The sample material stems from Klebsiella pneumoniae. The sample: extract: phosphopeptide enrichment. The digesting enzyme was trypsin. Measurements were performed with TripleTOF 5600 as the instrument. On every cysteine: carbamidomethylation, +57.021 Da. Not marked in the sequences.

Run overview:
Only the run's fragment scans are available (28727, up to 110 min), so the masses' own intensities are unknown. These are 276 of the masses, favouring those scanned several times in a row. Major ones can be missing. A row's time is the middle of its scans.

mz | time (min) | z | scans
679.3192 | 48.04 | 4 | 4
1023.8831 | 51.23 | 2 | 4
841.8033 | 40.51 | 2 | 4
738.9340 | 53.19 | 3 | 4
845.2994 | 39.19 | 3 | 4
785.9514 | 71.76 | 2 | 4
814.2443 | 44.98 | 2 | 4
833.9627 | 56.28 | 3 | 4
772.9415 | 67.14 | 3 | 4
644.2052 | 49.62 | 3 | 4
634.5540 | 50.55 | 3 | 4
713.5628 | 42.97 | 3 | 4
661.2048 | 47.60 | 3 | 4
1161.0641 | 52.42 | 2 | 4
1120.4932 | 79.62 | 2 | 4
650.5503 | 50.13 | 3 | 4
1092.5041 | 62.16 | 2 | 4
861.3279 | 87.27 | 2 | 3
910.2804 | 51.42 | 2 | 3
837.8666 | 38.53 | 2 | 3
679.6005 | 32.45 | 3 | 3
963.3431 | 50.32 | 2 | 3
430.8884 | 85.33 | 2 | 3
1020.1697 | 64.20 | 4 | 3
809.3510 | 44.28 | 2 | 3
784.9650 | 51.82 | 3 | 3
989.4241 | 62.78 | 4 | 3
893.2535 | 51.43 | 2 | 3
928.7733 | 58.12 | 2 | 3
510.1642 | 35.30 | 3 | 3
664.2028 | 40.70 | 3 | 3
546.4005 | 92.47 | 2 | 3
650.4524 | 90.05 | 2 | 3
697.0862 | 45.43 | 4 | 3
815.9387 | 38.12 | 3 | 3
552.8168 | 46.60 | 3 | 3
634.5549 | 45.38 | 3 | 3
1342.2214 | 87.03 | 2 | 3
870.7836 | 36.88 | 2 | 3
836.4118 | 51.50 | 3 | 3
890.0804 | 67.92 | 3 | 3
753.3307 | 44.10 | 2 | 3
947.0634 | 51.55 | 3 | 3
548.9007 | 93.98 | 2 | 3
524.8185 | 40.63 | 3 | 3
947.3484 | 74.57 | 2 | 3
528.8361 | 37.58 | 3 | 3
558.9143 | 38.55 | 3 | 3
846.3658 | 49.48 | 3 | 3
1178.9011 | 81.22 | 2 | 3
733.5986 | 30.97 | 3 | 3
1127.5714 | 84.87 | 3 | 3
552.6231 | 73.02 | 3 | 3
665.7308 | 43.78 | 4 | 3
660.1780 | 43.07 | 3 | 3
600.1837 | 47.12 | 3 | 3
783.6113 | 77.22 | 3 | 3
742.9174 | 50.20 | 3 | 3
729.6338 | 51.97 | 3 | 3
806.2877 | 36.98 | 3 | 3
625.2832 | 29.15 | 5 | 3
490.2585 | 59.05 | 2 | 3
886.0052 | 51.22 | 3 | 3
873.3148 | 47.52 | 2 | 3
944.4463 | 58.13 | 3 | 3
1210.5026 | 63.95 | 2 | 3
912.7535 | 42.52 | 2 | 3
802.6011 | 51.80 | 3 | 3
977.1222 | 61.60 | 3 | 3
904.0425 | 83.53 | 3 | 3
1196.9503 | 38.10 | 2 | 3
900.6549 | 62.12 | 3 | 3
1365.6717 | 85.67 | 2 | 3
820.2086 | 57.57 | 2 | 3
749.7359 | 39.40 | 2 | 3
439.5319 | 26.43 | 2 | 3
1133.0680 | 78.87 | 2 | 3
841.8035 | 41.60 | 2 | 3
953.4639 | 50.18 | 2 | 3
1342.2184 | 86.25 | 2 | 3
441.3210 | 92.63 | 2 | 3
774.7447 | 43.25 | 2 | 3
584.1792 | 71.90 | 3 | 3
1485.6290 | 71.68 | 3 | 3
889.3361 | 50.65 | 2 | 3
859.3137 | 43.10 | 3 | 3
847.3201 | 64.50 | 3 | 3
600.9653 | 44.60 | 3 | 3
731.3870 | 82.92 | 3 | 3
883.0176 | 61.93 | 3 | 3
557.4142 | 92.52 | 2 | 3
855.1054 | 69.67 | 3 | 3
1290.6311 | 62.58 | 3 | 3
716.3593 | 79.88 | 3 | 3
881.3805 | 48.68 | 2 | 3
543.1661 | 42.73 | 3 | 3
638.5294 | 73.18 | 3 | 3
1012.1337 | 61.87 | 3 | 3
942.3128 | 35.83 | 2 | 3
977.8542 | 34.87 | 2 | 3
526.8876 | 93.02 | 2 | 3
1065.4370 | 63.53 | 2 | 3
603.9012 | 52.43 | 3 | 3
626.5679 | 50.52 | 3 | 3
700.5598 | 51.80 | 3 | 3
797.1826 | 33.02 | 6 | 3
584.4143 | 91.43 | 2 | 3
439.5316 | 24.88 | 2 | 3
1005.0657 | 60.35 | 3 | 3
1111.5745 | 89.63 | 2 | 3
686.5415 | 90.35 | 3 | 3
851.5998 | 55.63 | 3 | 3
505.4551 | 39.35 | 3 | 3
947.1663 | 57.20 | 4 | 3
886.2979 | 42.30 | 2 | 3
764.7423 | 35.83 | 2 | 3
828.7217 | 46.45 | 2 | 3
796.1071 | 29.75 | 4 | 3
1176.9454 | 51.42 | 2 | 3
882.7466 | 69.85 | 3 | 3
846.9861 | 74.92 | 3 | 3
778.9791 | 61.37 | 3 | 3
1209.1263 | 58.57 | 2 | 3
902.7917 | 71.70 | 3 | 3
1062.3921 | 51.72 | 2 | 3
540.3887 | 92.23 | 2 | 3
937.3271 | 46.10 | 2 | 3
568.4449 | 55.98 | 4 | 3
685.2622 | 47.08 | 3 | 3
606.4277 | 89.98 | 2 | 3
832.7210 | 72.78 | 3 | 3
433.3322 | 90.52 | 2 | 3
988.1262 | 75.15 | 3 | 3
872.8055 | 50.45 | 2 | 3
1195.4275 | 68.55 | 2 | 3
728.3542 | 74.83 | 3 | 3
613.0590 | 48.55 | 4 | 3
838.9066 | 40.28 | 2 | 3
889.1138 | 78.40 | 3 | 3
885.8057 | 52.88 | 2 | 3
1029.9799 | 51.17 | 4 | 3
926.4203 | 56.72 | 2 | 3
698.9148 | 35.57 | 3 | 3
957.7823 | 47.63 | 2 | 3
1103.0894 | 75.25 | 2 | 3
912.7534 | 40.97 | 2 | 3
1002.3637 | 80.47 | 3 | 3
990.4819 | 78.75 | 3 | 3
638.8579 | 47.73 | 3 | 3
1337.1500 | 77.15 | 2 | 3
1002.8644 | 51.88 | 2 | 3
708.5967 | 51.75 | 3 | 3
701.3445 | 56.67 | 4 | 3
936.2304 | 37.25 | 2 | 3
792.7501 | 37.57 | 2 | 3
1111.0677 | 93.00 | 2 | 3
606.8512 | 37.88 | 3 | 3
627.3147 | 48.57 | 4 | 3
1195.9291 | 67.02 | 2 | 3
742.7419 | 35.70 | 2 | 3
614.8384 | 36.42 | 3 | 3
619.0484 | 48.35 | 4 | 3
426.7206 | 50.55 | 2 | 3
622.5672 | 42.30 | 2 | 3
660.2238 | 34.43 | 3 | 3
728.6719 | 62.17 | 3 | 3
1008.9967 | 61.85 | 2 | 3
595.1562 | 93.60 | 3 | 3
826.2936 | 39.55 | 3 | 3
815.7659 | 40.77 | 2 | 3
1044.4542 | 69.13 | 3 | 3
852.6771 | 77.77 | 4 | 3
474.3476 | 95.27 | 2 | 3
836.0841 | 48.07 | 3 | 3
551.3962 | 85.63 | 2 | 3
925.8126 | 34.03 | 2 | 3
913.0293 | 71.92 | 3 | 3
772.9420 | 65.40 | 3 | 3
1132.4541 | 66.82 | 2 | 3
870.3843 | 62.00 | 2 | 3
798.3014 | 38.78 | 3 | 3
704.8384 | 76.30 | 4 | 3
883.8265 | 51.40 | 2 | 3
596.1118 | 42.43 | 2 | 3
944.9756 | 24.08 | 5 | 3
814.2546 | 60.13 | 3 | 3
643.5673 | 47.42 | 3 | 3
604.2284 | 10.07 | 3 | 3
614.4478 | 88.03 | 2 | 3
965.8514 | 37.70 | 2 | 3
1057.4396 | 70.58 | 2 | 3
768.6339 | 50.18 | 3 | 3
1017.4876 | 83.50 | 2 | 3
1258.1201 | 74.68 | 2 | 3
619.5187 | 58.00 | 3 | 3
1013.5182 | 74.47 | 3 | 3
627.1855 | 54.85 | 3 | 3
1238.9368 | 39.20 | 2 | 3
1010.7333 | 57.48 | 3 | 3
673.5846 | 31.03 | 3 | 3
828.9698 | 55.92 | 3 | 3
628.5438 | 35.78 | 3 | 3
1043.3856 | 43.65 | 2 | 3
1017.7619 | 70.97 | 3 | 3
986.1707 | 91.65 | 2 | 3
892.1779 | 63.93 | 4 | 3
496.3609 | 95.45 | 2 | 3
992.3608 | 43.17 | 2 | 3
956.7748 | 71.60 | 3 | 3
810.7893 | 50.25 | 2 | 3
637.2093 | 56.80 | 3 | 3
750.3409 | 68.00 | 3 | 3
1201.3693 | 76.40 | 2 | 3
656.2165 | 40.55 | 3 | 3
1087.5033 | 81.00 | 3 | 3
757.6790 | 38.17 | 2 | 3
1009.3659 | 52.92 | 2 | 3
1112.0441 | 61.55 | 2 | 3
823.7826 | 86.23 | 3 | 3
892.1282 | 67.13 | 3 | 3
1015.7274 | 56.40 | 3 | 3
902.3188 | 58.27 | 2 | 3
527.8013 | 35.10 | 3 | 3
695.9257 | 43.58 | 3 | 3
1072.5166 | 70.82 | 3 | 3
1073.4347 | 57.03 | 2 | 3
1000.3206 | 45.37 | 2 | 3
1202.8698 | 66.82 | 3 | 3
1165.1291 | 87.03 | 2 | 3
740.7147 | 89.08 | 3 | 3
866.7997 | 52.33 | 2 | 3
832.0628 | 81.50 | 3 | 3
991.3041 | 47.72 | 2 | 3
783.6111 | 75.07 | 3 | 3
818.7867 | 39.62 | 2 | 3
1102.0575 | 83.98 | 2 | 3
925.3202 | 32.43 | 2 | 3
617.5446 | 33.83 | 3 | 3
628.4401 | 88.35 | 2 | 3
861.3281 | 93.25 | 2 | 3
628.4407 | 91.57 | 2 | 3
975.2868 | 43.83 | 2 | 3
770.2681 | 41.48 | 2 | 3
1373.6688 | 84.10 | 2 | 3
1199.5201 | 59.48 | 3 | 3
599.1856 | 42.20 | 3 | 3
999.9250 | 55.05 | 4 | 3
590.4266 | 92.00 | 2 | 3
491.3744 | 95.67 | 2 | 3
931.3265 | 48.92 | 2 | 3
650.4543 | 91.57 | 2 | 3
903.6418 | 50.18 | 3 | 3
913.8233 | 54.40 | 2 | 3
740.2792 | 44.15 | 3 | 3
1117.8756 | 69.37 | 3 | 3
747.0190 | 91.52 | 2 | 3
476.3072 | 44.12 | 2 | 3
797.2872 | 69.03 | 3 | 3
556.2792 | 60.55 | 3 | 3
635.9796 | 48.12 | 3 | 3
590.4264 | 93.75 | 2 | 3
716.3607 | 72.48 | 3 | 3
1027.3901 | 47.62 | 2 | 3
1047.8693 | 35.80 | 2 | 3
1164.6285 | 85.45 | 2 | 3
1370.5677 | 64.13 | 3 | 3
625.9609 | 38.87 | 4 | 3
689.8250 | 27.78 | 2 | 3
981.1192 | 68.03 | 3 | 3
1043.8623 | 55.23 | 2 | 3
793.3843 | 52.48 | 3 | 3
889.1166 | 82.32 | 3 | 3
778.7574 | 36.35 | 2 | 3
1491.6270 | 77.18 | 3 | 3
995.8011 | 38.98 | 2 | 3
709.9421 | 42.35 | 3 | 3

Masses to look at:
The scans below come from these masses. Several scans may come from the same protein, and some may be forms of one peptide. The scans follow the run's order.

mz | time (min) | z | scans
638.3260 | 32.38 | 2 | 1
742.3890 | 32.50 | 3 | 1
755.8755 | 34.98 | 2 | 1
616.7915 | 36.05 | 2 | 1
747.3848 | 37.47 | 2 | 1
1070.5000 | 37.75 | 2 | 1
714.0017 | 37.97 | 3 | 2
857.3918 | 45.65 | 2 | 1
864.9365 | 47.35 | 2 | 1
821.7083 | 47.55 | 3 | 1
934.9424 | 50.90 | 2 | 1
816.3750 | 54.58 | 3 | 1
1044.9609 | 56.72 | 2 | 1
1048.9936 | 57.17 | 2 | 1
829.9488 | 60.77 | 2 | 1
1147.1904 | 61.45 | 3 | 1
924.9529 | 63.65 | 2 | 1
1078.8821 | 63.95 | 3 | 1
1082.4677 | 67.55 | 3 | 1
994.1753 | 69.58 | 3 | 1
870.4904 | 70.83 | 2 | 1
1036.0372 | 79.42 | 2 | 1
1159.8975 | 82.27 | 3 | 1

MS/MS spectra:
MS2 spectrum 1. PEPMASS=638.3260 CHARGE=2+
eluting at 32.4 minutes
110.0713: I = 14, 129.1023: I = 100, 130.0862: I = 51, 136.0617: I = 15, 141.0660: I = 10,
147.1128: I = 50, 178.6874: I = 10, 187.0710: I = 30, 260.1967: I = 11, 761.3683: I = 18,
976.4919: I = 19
What it could be:
* EGISKDDAEALK	90%
Protein: Large ribosomal subunit protein bL12 (rplL, A6TGN9)
Ion assignments: 129.1023 -> y1-H2O, 130.0862 -> y1-NH3, 147.1128 -> y1, 187.0710 -> b2, 976.4919 -> y9, 761.3683 -> y7, 260.1967 -> y2

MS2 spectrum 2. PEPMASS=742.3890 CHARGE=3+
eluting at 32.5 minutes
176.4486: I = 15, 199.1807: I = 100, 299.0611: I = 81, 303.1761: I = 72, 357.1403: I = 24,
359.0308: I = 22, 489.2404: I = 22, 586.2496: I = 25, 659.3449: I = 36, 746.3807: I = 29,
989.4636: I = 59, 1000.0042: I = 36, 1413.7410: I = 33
What it could be:
* IIPGDSTQPKAKGDASAVADGAR	90%
Protein: Fimbrial protein (NCTC9637_01517, A0A377W0K6)
Ion assignments: 199.1807 -> a2, 303.1761 -> y3, 989.4636 -> y11, 659.3449 -> y7, 1413.7410 -> y15, 746.3807 -> y8, 586.2496 -> PGDSTQ internal, 357.1403 -> PGDS internal, 489.2404 -> y5

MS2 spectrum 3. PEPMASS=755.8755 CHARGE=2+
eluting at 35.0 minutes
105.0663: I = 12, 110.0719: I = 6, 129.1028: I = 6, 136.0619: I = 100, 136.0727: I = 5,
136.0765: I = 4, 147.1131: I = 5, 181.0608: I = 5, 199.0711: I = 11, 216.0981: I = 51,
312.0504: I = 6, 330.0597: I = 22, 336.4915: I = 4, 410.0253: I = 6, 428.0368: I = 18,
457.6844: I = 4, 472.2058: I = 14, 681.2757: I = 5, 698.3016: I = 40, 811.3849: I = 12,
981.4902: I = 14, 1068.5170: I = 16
What it could be:
* SQVQSGILPEHCR	99%
Protein: Dyp-type peroxidase (IE986_23940, A0A927DDS3)
Ion assignments: 216.0981 -> b2, 698.3016 -> y5, 1068.5170 -> y9, 981.4902 -> y8, 472.2058 -> y3, 811.3849 -> y6, 199.0711 -> b2-NH3, 110.0719 -> Imm-H, 681.2757 -> y5-NH3

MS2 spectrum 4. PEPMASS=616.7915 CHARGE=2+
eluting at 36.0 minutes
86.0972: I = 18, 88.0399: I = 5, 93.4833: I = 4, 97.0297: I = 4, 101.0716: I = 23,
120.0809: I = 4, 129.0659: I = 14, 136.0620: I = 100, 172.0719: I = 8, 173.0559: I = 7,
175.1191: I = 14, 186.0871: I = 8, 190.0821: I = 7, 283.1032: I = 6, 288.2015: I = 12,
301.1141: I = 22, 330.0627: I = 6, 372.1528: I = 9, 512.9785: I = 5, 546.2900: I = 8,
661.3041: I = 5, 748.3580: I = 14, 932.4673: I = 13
What it could be:
* DGQALSDEEIR	99%
Protein: Thymidine phosphorylase (deoA, A6THZ7)
Ion assignments: 101.0716 -> Imm-Q, 301.1141 -> b3, 86.0972 -> Imm-L/I, 175.1191 -> y1, 748.3580 -> y6, 932.4673 -> y8, 288.2015 -> y2, 372.1528 -> b4, 186.0871 -> GQ internal, 546.2900 -> y4, 173.0559 -> b2, 283.1032 -> b3-H2O, 88.0399 -> a1

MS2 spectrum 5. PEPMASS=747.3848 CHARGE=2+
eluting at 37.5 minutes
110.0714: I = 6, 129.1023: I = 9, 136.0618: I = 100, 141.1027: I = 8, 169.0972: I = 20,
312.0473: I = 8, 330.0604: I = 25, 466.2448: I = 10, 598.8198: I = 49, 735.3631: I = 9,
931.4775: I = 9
What it could be:
* APEPPAPVSESVSAR	90%
Protein: Plasmid stable inheritance protein (NCTC13443_01076, A0A377UXC8)
Ion assignments: 598.8198 -> y12^2, 169.0972 -> b2, 466.2448 -> y9^2, 735.3631 -> y7, 931.4775 -> y9, 141.1027 -> a2

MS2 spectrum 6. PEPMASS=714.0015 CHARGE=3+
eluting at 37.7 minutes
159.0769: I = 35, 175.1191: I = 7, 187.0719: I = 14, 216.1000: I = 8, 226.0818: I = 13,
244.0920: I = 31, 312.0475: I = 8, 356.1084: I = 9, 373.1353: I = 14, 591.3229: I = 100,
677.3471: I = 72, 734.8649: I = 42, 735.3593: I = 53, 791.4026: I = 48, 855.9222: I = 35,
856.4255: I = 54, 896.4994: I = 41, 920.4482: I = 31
What it could be:
* DANEEIDGDERPVTSHLSR	99%
Protein: Dyp-type peroxidase (IE986_23940, A0A927DDS3)
Ion assignments: 591.3229 -> y10^2, 677.3471 -> y12^2, 856.4255 -> y15^2 iso1, 791.4026 -> y14^2, 734.8649 -> y13^2, 896.4994 -> y8, 855.9222 -> y15^2, 159.0769 -> a2, 244.0920 -> NE internal, 920.4482 -> y16^2, 373.1353 -> NEE internal, 187.0719 -> b2, 226.0818 -> NE-H2O internal, 216.1000 -> NE-CO internal, 175.1191 -> y1

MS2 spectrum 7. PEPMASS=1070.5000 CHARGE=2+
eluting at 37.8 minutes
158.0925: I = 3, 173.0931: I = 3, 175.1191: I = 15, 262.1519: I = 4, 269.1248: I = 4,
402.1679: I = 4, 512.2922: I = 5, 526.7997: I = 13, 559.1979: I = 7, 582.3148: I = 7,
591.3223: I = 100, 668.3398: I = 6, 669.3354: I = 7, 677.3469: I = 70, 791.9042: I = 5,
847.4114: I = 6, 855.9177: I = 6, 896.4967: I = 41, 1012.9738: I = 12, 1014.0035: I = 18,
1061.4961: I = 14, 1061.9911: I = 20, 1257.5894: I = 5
The same neutral mass as scan 6, in a different charge state and at about the same time. The peaks in common include scan 6's y1, y8, y10^2, y12^2 and y15^2.
What it could be:
* DANEEIDGDERPVTSHLSR	99%
Protein: Dyp-type peroxidase (IE986_23940, A0A927DDS3)
Ion assignments: 591.3223 -> y10^2, 677.3469 -> y12^2, 896.4967 -> y8, 1061.9911 -> precursor-NH3^2, 175.1191 -> y1, 1061.4961 -> precursor-H2O^2, 526.7997 -> y9^2, 1012.9738 -> y18^2, 559.1979 -> b5, 582.3148 -> y10-H2O^2, 855.9177 -> y15^2, 847.4114 -> y15-NH3^2, 668.3398 -> y12-H2O^2, 512.2922 -> y4, 262.1519 -> y2, 158.0925 -> y1-NH3

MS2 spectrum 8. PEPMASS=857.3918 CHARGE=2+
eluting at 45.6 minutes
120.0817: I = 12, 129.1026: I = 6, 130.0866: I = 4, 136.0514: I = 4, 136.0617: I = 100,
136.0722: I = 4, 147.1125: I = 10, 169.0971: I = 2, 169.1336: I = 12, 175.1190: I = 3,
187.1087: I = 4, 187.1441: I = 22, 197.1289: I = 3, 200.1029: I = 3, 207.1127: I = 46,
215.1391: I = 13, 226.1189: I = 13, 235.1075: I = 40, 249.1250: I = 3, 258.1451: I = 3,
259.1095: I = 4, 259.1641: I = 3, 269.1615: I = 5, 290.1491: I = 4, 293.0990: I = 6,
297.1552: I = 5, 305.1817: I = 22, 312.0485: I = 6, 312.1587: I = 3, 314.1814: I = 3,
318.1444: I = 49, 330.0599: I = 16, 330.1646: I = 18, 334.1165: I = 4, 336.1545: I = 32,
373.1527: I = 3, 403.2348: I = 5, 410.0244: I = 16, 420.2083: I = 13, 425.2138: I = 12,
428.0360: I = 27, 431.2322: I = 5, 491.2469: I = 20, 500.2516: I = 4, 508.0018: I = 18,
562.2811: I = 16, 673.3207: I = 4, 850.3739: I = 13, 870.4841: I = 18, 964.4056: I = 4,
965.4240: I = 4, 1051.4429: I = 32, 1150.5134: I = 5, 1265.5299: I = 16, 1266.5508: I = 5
What it could be:
* SFTIDVSNCQAADGTK	99%
Protein: Fimbrial protein (NCTC9637_01517, A0A377W0K6)
Ion assignments: 318.1444 -> b3-H2O, 207.1127 -> a2, 235.1075 -> b2, 1051.4429 -> y10, 336.1545 -> b3, 187.1441 -> TI-CO internal, 305.1817 -> y3, 491.2469 -> y5, 330.1646 -> TID internal, 1265.5299 -> y12, 562.2811 -> y6, 215.1391 -> TI internal, 850.3739 -> y8, 420.2083 -> y4, 120.0817 -> Imm-F, 147.1125 -> y1, 129.1026 -> y1-H2O, 431.2322 -> b4-H2O, 1150.5134 -> y11, 130.0866 -> y1-NH3, 964.4056 -> y9, 673.3207 -> y7-NH3, 187.1087 -> VS internal, 197.1289 -> TI-H2O internal, 249.1250 -> FT internal, 200.1029 -> QA internal, 169.0971 -> VS-H2O internal

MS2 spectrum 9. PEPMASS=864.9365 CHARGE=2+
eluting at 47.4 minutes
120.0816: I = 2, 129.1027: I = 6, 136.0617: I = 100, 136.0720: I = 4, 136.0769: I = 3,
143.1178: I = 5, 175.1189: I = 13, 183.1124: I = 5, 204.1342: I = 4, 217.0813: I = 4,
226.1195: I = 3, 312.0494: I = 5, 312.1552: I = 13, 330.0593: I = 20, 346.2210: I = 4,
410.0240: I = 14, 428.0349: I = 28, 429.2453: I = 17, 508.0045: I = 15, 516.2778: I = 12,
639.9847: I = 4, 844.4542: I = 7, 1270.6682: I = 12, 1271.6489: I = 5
What it could be:
* LSEEPSELSQLSPQGK	90%
Protein: AAA family ATPase (FME62_01255, A0AA43PNQ0)
Ion assignments: 429.2453 -> y4, 312.1552 -> b3-H2O, 516.2778 -> y5, 1270.6682 -> y12, 844.4542 -> y8, 129.1027 -> y1-H2O, 183.1124 -> b2-H2O, 204.1342 -> y2

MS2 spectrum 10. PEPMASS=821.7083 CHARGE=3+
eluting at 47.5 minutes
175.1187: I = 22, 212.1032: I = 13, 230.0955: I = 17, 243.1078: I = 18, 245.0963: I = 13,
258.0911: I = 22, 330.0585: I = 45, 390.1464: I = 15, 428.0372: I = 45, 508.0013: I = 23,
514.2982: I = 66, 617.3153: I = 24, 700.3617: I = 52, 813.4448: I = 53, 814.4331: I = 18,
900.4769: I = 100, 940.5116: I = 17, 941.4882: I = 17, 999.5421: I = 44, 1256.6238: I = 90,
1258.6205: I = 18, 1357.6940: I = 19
What it could be:
* SNQNTCINQM[Oxidation]PCVSLGEPIER	90%
Protein: DNA-directed RNA polymerase subunit beta (rpoB, A6TGP0)
Ion assignments: 900.4769 -> y8, 1256.6238 -> y11, 514.2982 -> y4, 813.4448 -> y7, 700.3617 -> y6, 999.5421 -> y9, 175.1187 -> y1, 258.0911 -> PC internal, 243.1078 -> NQ internal, 230.0955 -> PC-CO internal, 390.1464 -> NQM[Oxidation] internal, 245.0963 -> M[Oxidation]P internal

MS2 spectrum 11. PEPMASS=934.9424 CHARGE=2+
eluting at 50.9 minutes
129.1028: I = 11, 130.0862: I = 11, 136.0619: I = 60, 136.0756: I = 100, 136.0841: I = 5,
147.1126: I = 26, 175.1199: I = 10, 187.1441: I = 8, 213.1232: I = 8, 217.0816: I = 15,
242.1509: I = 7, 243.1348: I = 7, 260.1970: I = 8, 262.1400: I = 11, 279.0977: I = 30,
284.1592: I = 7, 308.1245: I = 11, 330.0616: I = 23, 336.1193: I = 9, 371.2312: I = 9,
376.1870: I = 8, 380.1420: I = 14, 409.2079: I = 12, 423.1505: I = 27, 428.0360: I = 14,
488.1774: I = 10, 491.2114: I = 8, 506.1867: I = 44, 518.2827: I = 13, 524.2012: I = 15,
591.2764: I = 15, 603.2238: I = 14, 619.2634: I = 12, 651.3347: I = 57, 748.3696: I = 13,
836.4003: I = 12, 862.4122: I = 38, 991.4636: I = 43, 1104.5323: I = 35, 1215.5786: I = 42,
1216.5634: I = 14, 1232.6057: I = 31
What it could be:
* SGYDTIQLENTEEEIK	99%
Protein: AAA family ATPase (FME62_01255, A0AA43PNQ0)
Ion assignments: 136.0756 -> Imm-Y, 506.1867 -> b5-H2O, 991.4636 -> y8, 1215.5786 -> y10-NH3, 862.4122 -> y7, 1104.5323 -> y9, 1232.6057 -> y10, 279.0977 -> YD internal, 423.1505 -> b4, 147.1126 -> y1, 524.2012 -> b5, 217.0816 -> DT internal, 518.2827 -> y4, 748.3696 -> y6, 619.2634 -> b6-H2O, 308.1245 -> b3, 129.1028 -> y1-H2O, 130.0862 -> y1-NH3, 336.1193 -> GYD internal, 371.2312 -> y3-H2O, 260.1970 -> y2, 243.1348 -> LE internal, 242.1509 -> IQ internal

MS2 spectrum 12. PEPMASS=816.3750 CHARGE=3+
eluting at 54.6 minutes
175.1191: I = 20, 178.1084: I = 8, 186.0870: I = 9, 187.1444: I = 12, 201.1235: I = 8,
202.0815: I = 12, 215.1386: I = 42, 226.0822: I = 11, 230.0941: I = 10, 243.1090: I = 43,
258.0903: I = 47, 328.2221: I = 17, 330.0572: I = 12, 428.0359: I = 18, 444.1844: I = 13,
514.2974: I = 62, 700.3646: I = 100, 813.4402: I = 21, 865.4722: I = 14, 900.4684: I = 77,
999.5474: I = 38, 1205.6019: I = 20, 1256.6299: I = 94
Relative to scan 10, the neutral mass is about 16.00 Da lighter. Recurring here: scan 10's y1, y4, y6, y7, y8, y9 and y11.
What it could be:
* SNQNTCINQMPCVSLGEPIER	90%
Protein: DNA-directed RNA polymerase subunit beta (rpoB, A6TGP0)
Ion assignments: 700.3646 -> y6, 1256.6299 -> y11, 900.4684 -> y8, 514.2974 -> y4, 258.0903 -> PC internal, 243.1090 -> NQ internal, 999.5474 -> y9, 813.4402 -> y7, 175.1191 -> y1, 444.1844 -> b4, 202.0815 -> b2, 230.0941 -> PC-CO internal, 201.1235 -> SL internal

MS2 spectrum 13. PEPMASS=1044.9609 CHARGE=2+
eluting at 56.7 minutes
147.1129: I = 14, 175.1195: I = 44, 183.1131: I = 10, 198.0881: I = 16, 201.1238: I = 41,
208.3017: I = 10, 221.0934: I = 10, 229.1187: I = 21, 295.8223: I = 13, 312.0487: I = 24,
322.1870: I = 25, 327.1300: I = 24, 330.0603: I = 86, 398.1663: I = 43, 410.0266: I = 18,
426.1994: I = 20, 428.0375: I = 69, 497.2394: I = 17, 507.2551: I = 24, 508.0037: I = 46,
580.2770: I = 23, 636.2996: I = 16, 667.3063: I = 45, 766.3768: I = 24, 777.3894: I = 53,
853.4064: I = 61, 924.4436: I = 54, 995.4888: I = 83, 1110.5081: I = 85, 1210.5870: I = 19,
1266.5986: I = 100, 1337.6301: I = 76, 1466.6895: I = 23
What it could be:
* EVVGS[Phospho]AEAGVDAASVSEEFR	99%
Protein: Ovalbumin (SERPINB14, P01012, Gallus gallus), a common contaminant
Ion assignments: 1266.5986 -> y12, 1110.5081 -> y10, 995.4888 -> y9, 1337.6301 -> y13, 853.4064 -> y7, 924.4436 -> y8, 667.3063 -> y5, 175.1195 -> y1, 201.1238 -> a2, 322.1870 -> y2, 766.3768 -> y6, 580.2770 -> y4, 1466.6895 -> y14, 229.1187 -> b2

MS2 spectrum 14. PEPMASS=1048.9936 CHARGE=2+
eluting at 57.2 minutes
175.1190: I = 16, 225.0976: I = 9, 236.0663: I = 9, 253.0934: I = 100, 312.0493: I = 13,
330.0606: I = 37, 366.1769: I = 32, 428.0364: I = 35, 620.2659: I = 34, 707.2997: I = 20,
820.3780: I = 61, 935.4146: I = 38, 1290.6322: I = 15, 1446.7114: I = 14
What it could be:
* DHLNGNGVEIIDISPMGCR	99%
Protein: S-ribosylhomocysteine lyase (luxS, A0A486UCI3)
Ion assignments: 253.0934 -> b2, 820.3780 -> y7, 935.4146 -> y8, 620.2659 -> y5, 366.1769 -> b3, 707.2997 -> y6, 175.1190 -> y1, 1290.6322 -> y11, 1446.7114 -> y13, 225.0976 -> a2

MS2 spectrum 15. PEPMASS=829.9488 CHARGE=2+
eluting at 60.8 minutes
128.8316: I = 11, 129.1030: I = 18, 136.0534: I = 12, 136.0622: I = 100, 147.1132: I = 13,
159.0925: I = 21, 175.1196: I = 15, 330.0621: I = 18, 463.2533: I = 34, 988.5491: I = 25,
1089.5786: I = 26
What it could be:
* LGVNWTGGNLLAGATSK	90%
Protein: Fimbrial protein (NCTC9637_01517, A0A377W0K6)
Ion assignments: 463.2533 -> y5, 1089.5786 -> y12, 988.5491 -> y11, 159.0925 -> Imm-W, 129.1030 -> y1-H2O, 147.1132 -> y1

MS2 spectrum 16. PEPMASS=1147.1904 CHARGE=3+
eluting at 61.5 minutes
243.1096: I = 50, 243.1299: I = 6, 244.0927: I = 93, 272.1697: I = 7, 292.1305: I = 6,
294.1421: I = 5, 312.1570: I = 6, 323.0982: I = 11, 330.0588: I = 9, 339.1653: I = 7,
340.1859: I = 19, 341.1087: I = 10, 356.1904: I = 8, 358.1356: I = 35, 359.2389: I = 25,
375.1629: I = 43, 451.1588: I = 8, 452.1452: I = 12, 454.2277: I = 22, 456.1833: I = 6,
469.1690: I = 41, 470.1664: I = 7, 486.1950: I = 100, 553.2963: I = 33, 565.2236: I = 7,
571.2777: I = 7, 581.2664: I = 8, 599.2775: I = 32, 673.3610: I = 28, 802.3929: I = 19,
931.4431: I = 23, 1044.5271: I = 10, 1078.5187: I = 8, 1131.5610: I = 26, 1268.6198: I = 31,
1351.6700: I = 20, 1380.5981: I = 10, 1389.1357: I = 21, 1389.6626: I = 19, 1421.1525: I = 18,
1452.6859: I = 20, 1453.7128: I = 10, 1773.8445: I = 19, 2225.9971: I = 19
What it could be:
* DQNQIPELNVYQCGTYTM[Oxidation]HSLEEAQDIAR	90%
Protein: S-ribosylhomocysteine lyase (luxS, A0A486UCI3)
Ion assignments: 486.1950 -> b4, 244.0927 -> b2, 243.1096 -> QN internal, 469.1690 -> b4-NH3, 358.1356 -> b3, 553.2963 -> PELNV internal, 599.2775 -> b5, 1268.6198 -> y11, 673.3610 -> y6, 1131.5610 -> y10, 359.2389 -> y3, 931.4431 -> y8, 454.2277 -> PELN internal, 1389.1357 -> y24-CH4SO^2, 1773.8445 -> y16-CH4SO, 340.1859 -> IPE internal, 802.3929 -> y7, 1421.1525 -> y24^2, 1044.5271 -> y9, 341.1087 -> b3-NH3, 356.1904 -> NQI internal, 581.2664 -> b5-H2O, 571.2777 -> a5, 292.1305 -> YQ internal

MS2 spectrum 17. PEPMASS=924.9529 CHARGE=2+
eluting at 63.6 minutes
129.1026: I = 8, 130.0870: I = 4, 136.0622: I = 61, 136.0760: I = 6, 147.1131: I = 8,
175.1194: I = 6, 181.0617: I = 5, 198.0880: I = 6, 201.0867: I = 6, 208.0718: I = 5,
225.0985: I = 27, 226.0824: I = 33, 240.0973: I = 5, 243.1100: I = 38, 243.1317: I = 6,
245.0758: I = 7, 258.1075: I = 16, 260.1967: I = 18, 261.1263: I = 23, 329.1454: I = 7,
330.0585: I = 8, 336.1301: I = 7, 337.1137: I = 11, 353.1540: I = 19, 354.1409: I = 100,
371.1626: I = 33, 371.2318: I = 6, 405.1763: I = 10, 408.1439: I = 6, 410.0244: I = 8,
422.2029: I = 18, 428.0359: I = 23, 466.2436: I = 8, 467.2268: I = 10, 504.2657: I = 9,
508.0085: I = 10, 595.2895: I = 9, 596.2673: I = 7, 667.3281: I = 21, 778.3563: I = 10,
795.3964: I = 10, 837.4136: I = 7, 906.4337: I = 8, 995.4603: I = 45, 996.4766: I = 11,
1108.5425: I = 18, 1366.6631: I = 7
What it could be:
* QNQLEQLAEQYDELK	99%
Protein: DNA-directed RNA polymerase subunit beta (rpoB, A6TGP0)
Ion assignments: 354.1409 -> b3-NH3, 995.4603 -> y8, 243.1100 -> b2, 371.1626 -> b3, 226.0824 -> b2-NH3, 225.0985 -> b2-H2O, 667.3281 -> y5, 353.1540 -> b3-H2O, 260.1967 -> y2, 1108.5425 -> y9, 258.1075 -> EQ internal, 778.3563 -> y6-NH3, 467.2268 -> b4-NH3, 795.3964 -> y6, 595.2895 -> b5-H2O, 504.2657 -> y4, 129.1026 -> y1-H2O, 466.2436 -> b4-H2O, 906.4337 -> y7-H2O, 147.1131 -> y1, 329.1454 -> AEQ internal, 245.0758 -> DE internal, 837.4136 -> b7-NH3, 596.2673 -> b5-NH3, 371.2318 -> y3-H2O, 136.0760 -> Imm-Y, 243.1317 -> LE internal, 201.0867 -> AE internal, 240.0973 -> EQ-H2O internal, 130.0870 -> y1-NH3

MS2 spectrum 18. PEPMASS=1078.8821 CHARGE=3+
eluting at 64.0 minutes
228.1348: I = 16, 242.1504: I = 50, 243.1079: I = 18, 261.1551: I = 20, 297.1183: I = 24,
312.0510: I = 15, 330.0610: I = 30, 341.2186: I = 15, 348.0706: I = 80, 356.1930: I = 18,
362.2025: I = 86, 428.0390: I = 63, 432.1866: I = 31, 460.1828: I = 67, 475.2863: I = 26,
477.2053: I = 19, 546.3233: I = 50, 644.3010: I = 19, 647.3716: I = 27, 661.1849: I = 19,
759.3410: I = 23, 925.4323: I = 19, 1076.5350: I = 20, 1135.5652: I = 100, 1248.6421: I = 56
What it could be:
* QQGYLANTEASGAQNIQLVLSTDNATALTNK	90%
Protein: Fimbrial protein (NCTC9637_01517, A0A377W0K6)
Ion assignments: 1135.5652 -> y11, 362.2025 -> y3, 460.1828 -> b4-NH3, 1248.6421 -> y12, 242.1504 -> IQ internal, 546.3233 -> y5, 647.3716 -> y6, 475.2863 -> y4, 297.1183 -> b3-NH3, 261.1551 -> y2, 477.2053 -> b4, 644.3010 -> b6-NH3, 356.1930 -> QNI internal, 243.1079 -> QN internal, 228.1348 -> NI internal, 341.2186 -> QLV internal

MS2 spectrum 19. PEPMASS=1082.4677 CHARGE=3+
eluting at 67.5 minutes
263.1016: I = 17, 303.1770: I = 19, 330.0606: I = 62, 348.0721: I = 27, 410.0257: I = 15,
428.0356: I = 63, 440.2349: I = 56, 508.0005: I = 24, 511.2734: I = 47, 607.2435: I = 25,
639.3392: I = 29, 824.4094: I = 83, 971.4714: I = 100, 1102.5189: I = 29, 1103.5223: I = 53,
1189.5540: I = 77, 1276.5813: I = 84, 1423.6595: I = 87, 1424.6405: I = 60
What it could be:
* QTHEQSYSQQDFDDIFSSMFGQQAHQR	90%
Protein: Curved DNA-binding protein (cbpA, A0AAP6NY53)
Ion assignments: 971.4714 -> y8, 1423.6595 -> y12, 1276.5813 -> y11, 824.4094 -> y7, 1189.5540 -> y10, 440.2349 -> y3, 511.2734 -> y4, 1102.5189 -> y9, 607.2435 -> b5-NH3, 303.1770 -> y2, 263.1016 -> DF internal

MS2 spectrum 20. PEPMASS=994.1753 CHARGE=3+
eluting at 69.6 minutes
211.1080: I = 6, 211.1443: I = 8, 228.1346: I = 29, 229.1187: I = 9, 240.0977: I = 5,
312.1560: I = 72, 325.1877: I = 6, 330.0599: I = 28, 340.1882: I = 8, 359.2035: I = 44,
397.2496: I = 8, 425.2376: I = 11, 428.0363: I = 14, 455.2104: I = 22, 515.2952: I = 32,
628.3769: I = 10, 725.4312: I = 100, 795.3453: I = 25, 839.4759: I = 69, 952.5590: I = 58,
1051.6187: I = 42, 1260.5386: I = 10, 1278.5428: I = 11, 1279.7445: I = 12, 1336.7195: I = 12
What it could be:
* INPIEDMPHDANGTPVDIVLNPLGVPSR	90%
Protein: DNA-directed RNA polymerase subunit beta (rpoB, A6TGP0)
Ion assignments: 725.4312 -> y7, 312.1560 -> PVD internal, 839.4759 -> y8, 952.5590 -> y9, 359.2035 -> y3, 1051.6187 -> y10, 515.2952 -> y5, 228.1346 -> b2, 1279.7445 -> y12, 425.2376 -> PVDI internal, 628.3769 -> y6, 229.1187 -> DI internal, 211.1443 -> PI internal, 340.1882 -> PIE internal, 325.1877 -> b3, 211.1080 -> b2-NH3

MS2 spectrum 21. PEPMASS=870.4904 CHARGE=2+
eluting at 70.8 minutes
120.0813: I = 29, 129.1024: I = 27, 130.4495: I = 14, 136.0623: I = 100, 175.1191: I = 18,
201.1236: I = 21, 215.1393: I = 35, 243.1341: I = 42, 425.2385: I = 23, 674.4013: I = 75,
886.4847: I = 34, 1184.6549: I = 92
What it could be:
* ELLSIGIQPDILICR	90%
Protein: CTP synthase (pyrG, A6TD54)
Ion assignments: 1184.6549 -> y10, 674.4013 -> y5, 243.1341 -> b2, 215.1393 -> a2, 886.4847 -> y7, 425.2385 -> b4-H2O, 201.1236 -> LS internal, 175.1191 -> y1

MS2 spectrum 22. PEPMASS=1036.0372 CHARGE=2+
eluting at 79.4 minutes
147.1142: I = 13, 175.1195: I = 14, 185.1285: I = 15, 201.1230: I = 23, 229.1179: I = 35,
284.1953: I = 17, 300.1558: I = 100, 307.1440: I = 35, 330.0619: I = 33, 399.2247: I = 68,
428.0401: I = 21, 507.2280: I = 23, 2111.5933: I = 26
What it could be:
* DIAVLVAENVAAADVLAECK	90%
Protein: Phenylalanine--tRNA ligase beta subunit (pheT, A0ABD7NKD7)
Ion assignments: 300.1558 -> b3, 399.2247 -> b4, 307.1440 -> y2, 229.1179 -> b2, 507.2280 -> y4, 201.1230 -> a2, 284.1953 -> IAV internal, 185.1285 -> IA internal, 147.1142 -> y1

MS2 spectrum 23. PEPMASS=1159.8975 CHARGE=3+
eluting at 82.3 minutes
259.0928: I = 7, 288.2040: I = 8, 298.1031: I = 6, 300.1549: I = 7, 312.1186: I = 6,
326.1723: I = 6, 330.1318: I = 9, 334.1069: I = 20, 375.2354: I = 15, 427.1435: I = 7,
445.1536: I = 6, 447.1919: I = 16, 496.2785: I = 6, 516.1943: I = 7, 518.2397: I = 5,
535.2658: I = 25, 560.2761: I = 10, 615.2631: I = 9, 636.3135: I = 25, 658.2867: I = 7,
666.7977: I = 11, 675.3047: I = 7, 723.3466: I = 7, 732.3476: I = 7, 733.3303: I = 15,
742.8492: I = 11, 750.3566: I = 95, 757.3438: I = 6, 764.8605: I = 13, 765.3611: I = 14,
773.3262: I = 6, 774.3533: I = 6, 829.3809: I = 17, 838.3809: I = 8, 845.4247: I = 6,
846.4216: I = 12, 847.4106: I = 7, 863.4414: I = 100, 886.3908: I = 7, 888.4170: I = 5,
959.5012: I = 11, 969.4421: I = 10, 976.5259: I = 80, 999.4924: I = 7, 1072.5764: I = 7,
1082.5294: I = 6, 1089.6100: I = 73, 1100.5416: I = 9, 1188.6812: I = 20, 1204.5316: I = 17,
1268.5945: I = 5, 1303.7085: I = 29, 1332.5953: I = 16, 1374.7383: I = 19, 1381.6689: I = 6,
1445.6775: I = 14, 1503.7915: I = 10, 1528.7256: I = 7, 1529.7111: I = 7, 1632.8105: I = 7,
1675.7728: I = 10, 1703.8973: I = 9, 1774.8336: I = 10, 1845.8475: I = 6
What it could be:
* M[Oxidation]ADLLDATHGYQLTEVAEEADVLLLNTCSIR	99%
Protein: tRNA-2-methylthio-N(6)-dimethylallyladenosine synthase (miaB, A6T6B5)
Ion assignments: 863.4414 -> y7, 750.3566 -> y6, 976.5259 -> y8, 1089.6100 -> y9, 1303.7085 -> y11, 535.2658 -> y4, 636.3135 -> y5, 1188.6812 -> y10, 334.1069 -> b3, 1374.7383 -> y12, 1204.5316 -> b11, 829.3809 -> b8-H2O, 447.1919 -> b4, 1332.5953 -> b12, 375.2354 -> y3, 733.3303 -> y6-NH3, 1445.6775 -> b13, 765.3611 -> b14-NH3^2, 764.8605 -> b14-H2O^2, 846.4216 -> y7-NH3, 666.7977 -> b12^2, 959.5012 -> y8-NH3, 1503.7915 -> y13, 1774.8336 -> b16, 560.2761 -> b5, 1675.7728 -> b15, 330.1318 -> AEE internal, 838.3809 -> b15^2, 288.2040 -> y2, 723.3466 -> b13^2, 1632.8105 -> y14, 675.3047 -> b6, 259.0928 -> EE internal, 1529.7111 -> b14-NH3, 300.1549 -> ADL internal, 732.3476 -> y6-H2O, 658.2867 -> b12-NH3^2, 1072.5764 -> y9-NH3, 1528.7256 -> b14-H2O, 1381.6689 -> b13-CH4SO, 845.4247 -> y7-H2O, 496.2785 -> b5-CH4SO, 312.1186 -> AEE-H2O internal, 445.1536 -> EEAD internal, 518.2397 -> y4-NH3, 1268.5945 -> b12-CH4SO

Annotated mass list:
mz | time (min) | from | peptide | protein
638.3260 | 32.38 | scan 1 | EGISKDDAEALK | rplL
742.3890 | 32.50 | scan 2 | IIPGDSTQPKAKGDASAVADGAR | Fimbrial protein (A0A377W0K6)
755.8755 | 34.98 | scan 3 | SQVQSGILPEHCR | Dyp-type peroxidase (A0A927DDS3)
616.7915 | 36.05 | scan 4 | DGQALSDEEIR | deoA
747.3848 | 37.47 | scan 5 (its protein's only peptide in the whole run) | APEPPAPVSESVSAR | Plasmid stable inheritance protein (A0A377UXC8) (rests on one peptide)
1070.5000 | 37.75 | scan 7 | DANEEIDGDERPVTSHLSR | Dyp-type peroxidase (A0A927DDS3)
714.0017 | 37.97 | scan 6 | DANEEIDGDERPVTSHLSR | Dyp-type peroxidase (A0A927DDS3)
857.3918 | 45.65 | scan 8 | SFTIDVSNCQAADGTK | Fimbrial protein (A0A377W0K6)
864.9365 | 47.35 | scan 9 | LSEEPSELSQLSPQGK | AAA family ATPase (A0AA43PNQ0)
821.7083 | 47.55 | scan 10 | SNQNTCINQM[Oxidation]PCVSLGEPIER | rpoB
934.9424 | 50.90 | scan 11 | SGYDTIQLENTEEEIK | AAA family ATPase (A0AA43PNQ0)
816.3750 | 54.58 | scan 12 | SNQNTCINQMPCVSLGEPIER | rpoB
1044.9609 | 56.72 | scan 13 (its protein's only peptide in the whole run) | EVVGS[Phospho]AEAGVDAASVSEEFR | SERPINB14 of Gallus gallus, a contaminant (rests on one peptide)
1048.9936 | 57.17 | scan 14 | DHLNGNGVEIIDISPMGCR | luxS
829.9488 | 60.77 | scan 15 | LGVNWTGGNLLAGATSK | Fimbrial protein (A0A377W0K6)
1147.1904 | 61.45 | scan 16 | DQNQIPELNVYQCGTYTM[Oxidation]HSLEEAQDIAR | luxS
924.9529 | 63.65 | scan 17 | QNQLEQLAEQYDELK | rpoB
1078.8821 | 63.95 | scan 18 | QQGYLANTEASGAQNIQLVLSTDNATALTNK | Fimbrial protein (A0A377W0K6)
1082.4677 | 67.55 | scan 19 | QTHEQSYSQQDFDDIFSSMFGQQAHQR | cbpA
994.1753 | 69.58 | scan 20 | INPIEDMPHDANGTPVDIVLNPLGVPSR | rpoB
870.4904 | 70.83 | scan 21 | ELLSIGIQPDILICR | pyrG
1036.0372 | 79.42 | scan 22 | DIAVLVAENVAAADVLAECK | pheT
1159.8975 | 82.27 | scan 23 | M[Oxidation]ADLLDATHGYQLTEVAEEADVLLLNTCSIR | miaB

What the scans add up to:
- Scans 2, 8, 15 and 18: 4 peptides of Fimbrial protein (NCTC9637_01517, A0A377W0K6). These scans cover residues 63-78 and 85-155 of its 186 residues.
- Scans 3, 6 and 7: 2 peptides of Dyp-type peroxidase (IE986_23940, A0A927DDS3). These scans cover residues 2-14 and 200-218 of its 315 residues.
- Scans 9 and 11: 2 peptides of AAA family ATPase (FME62_01255, A0AA43PNQ0). These scans cover residues 231-246 and 261-276 of its 370 residues.
- Scans 10, 12, 17 and 20: 3 peptides of DNA-directed RNA polymerase subunit beta (rpoB, A6TGP0). These scans cover residues 759-779, 1008-1022 and 1079-1106 of its 1342 residues.
- Scans 14 and 16: 2 peptides of S-ribosylhomocysteine lyase (luxS, A0A486UCI3). These scans cover residues 66-84 and 116-144 of its 171 residues.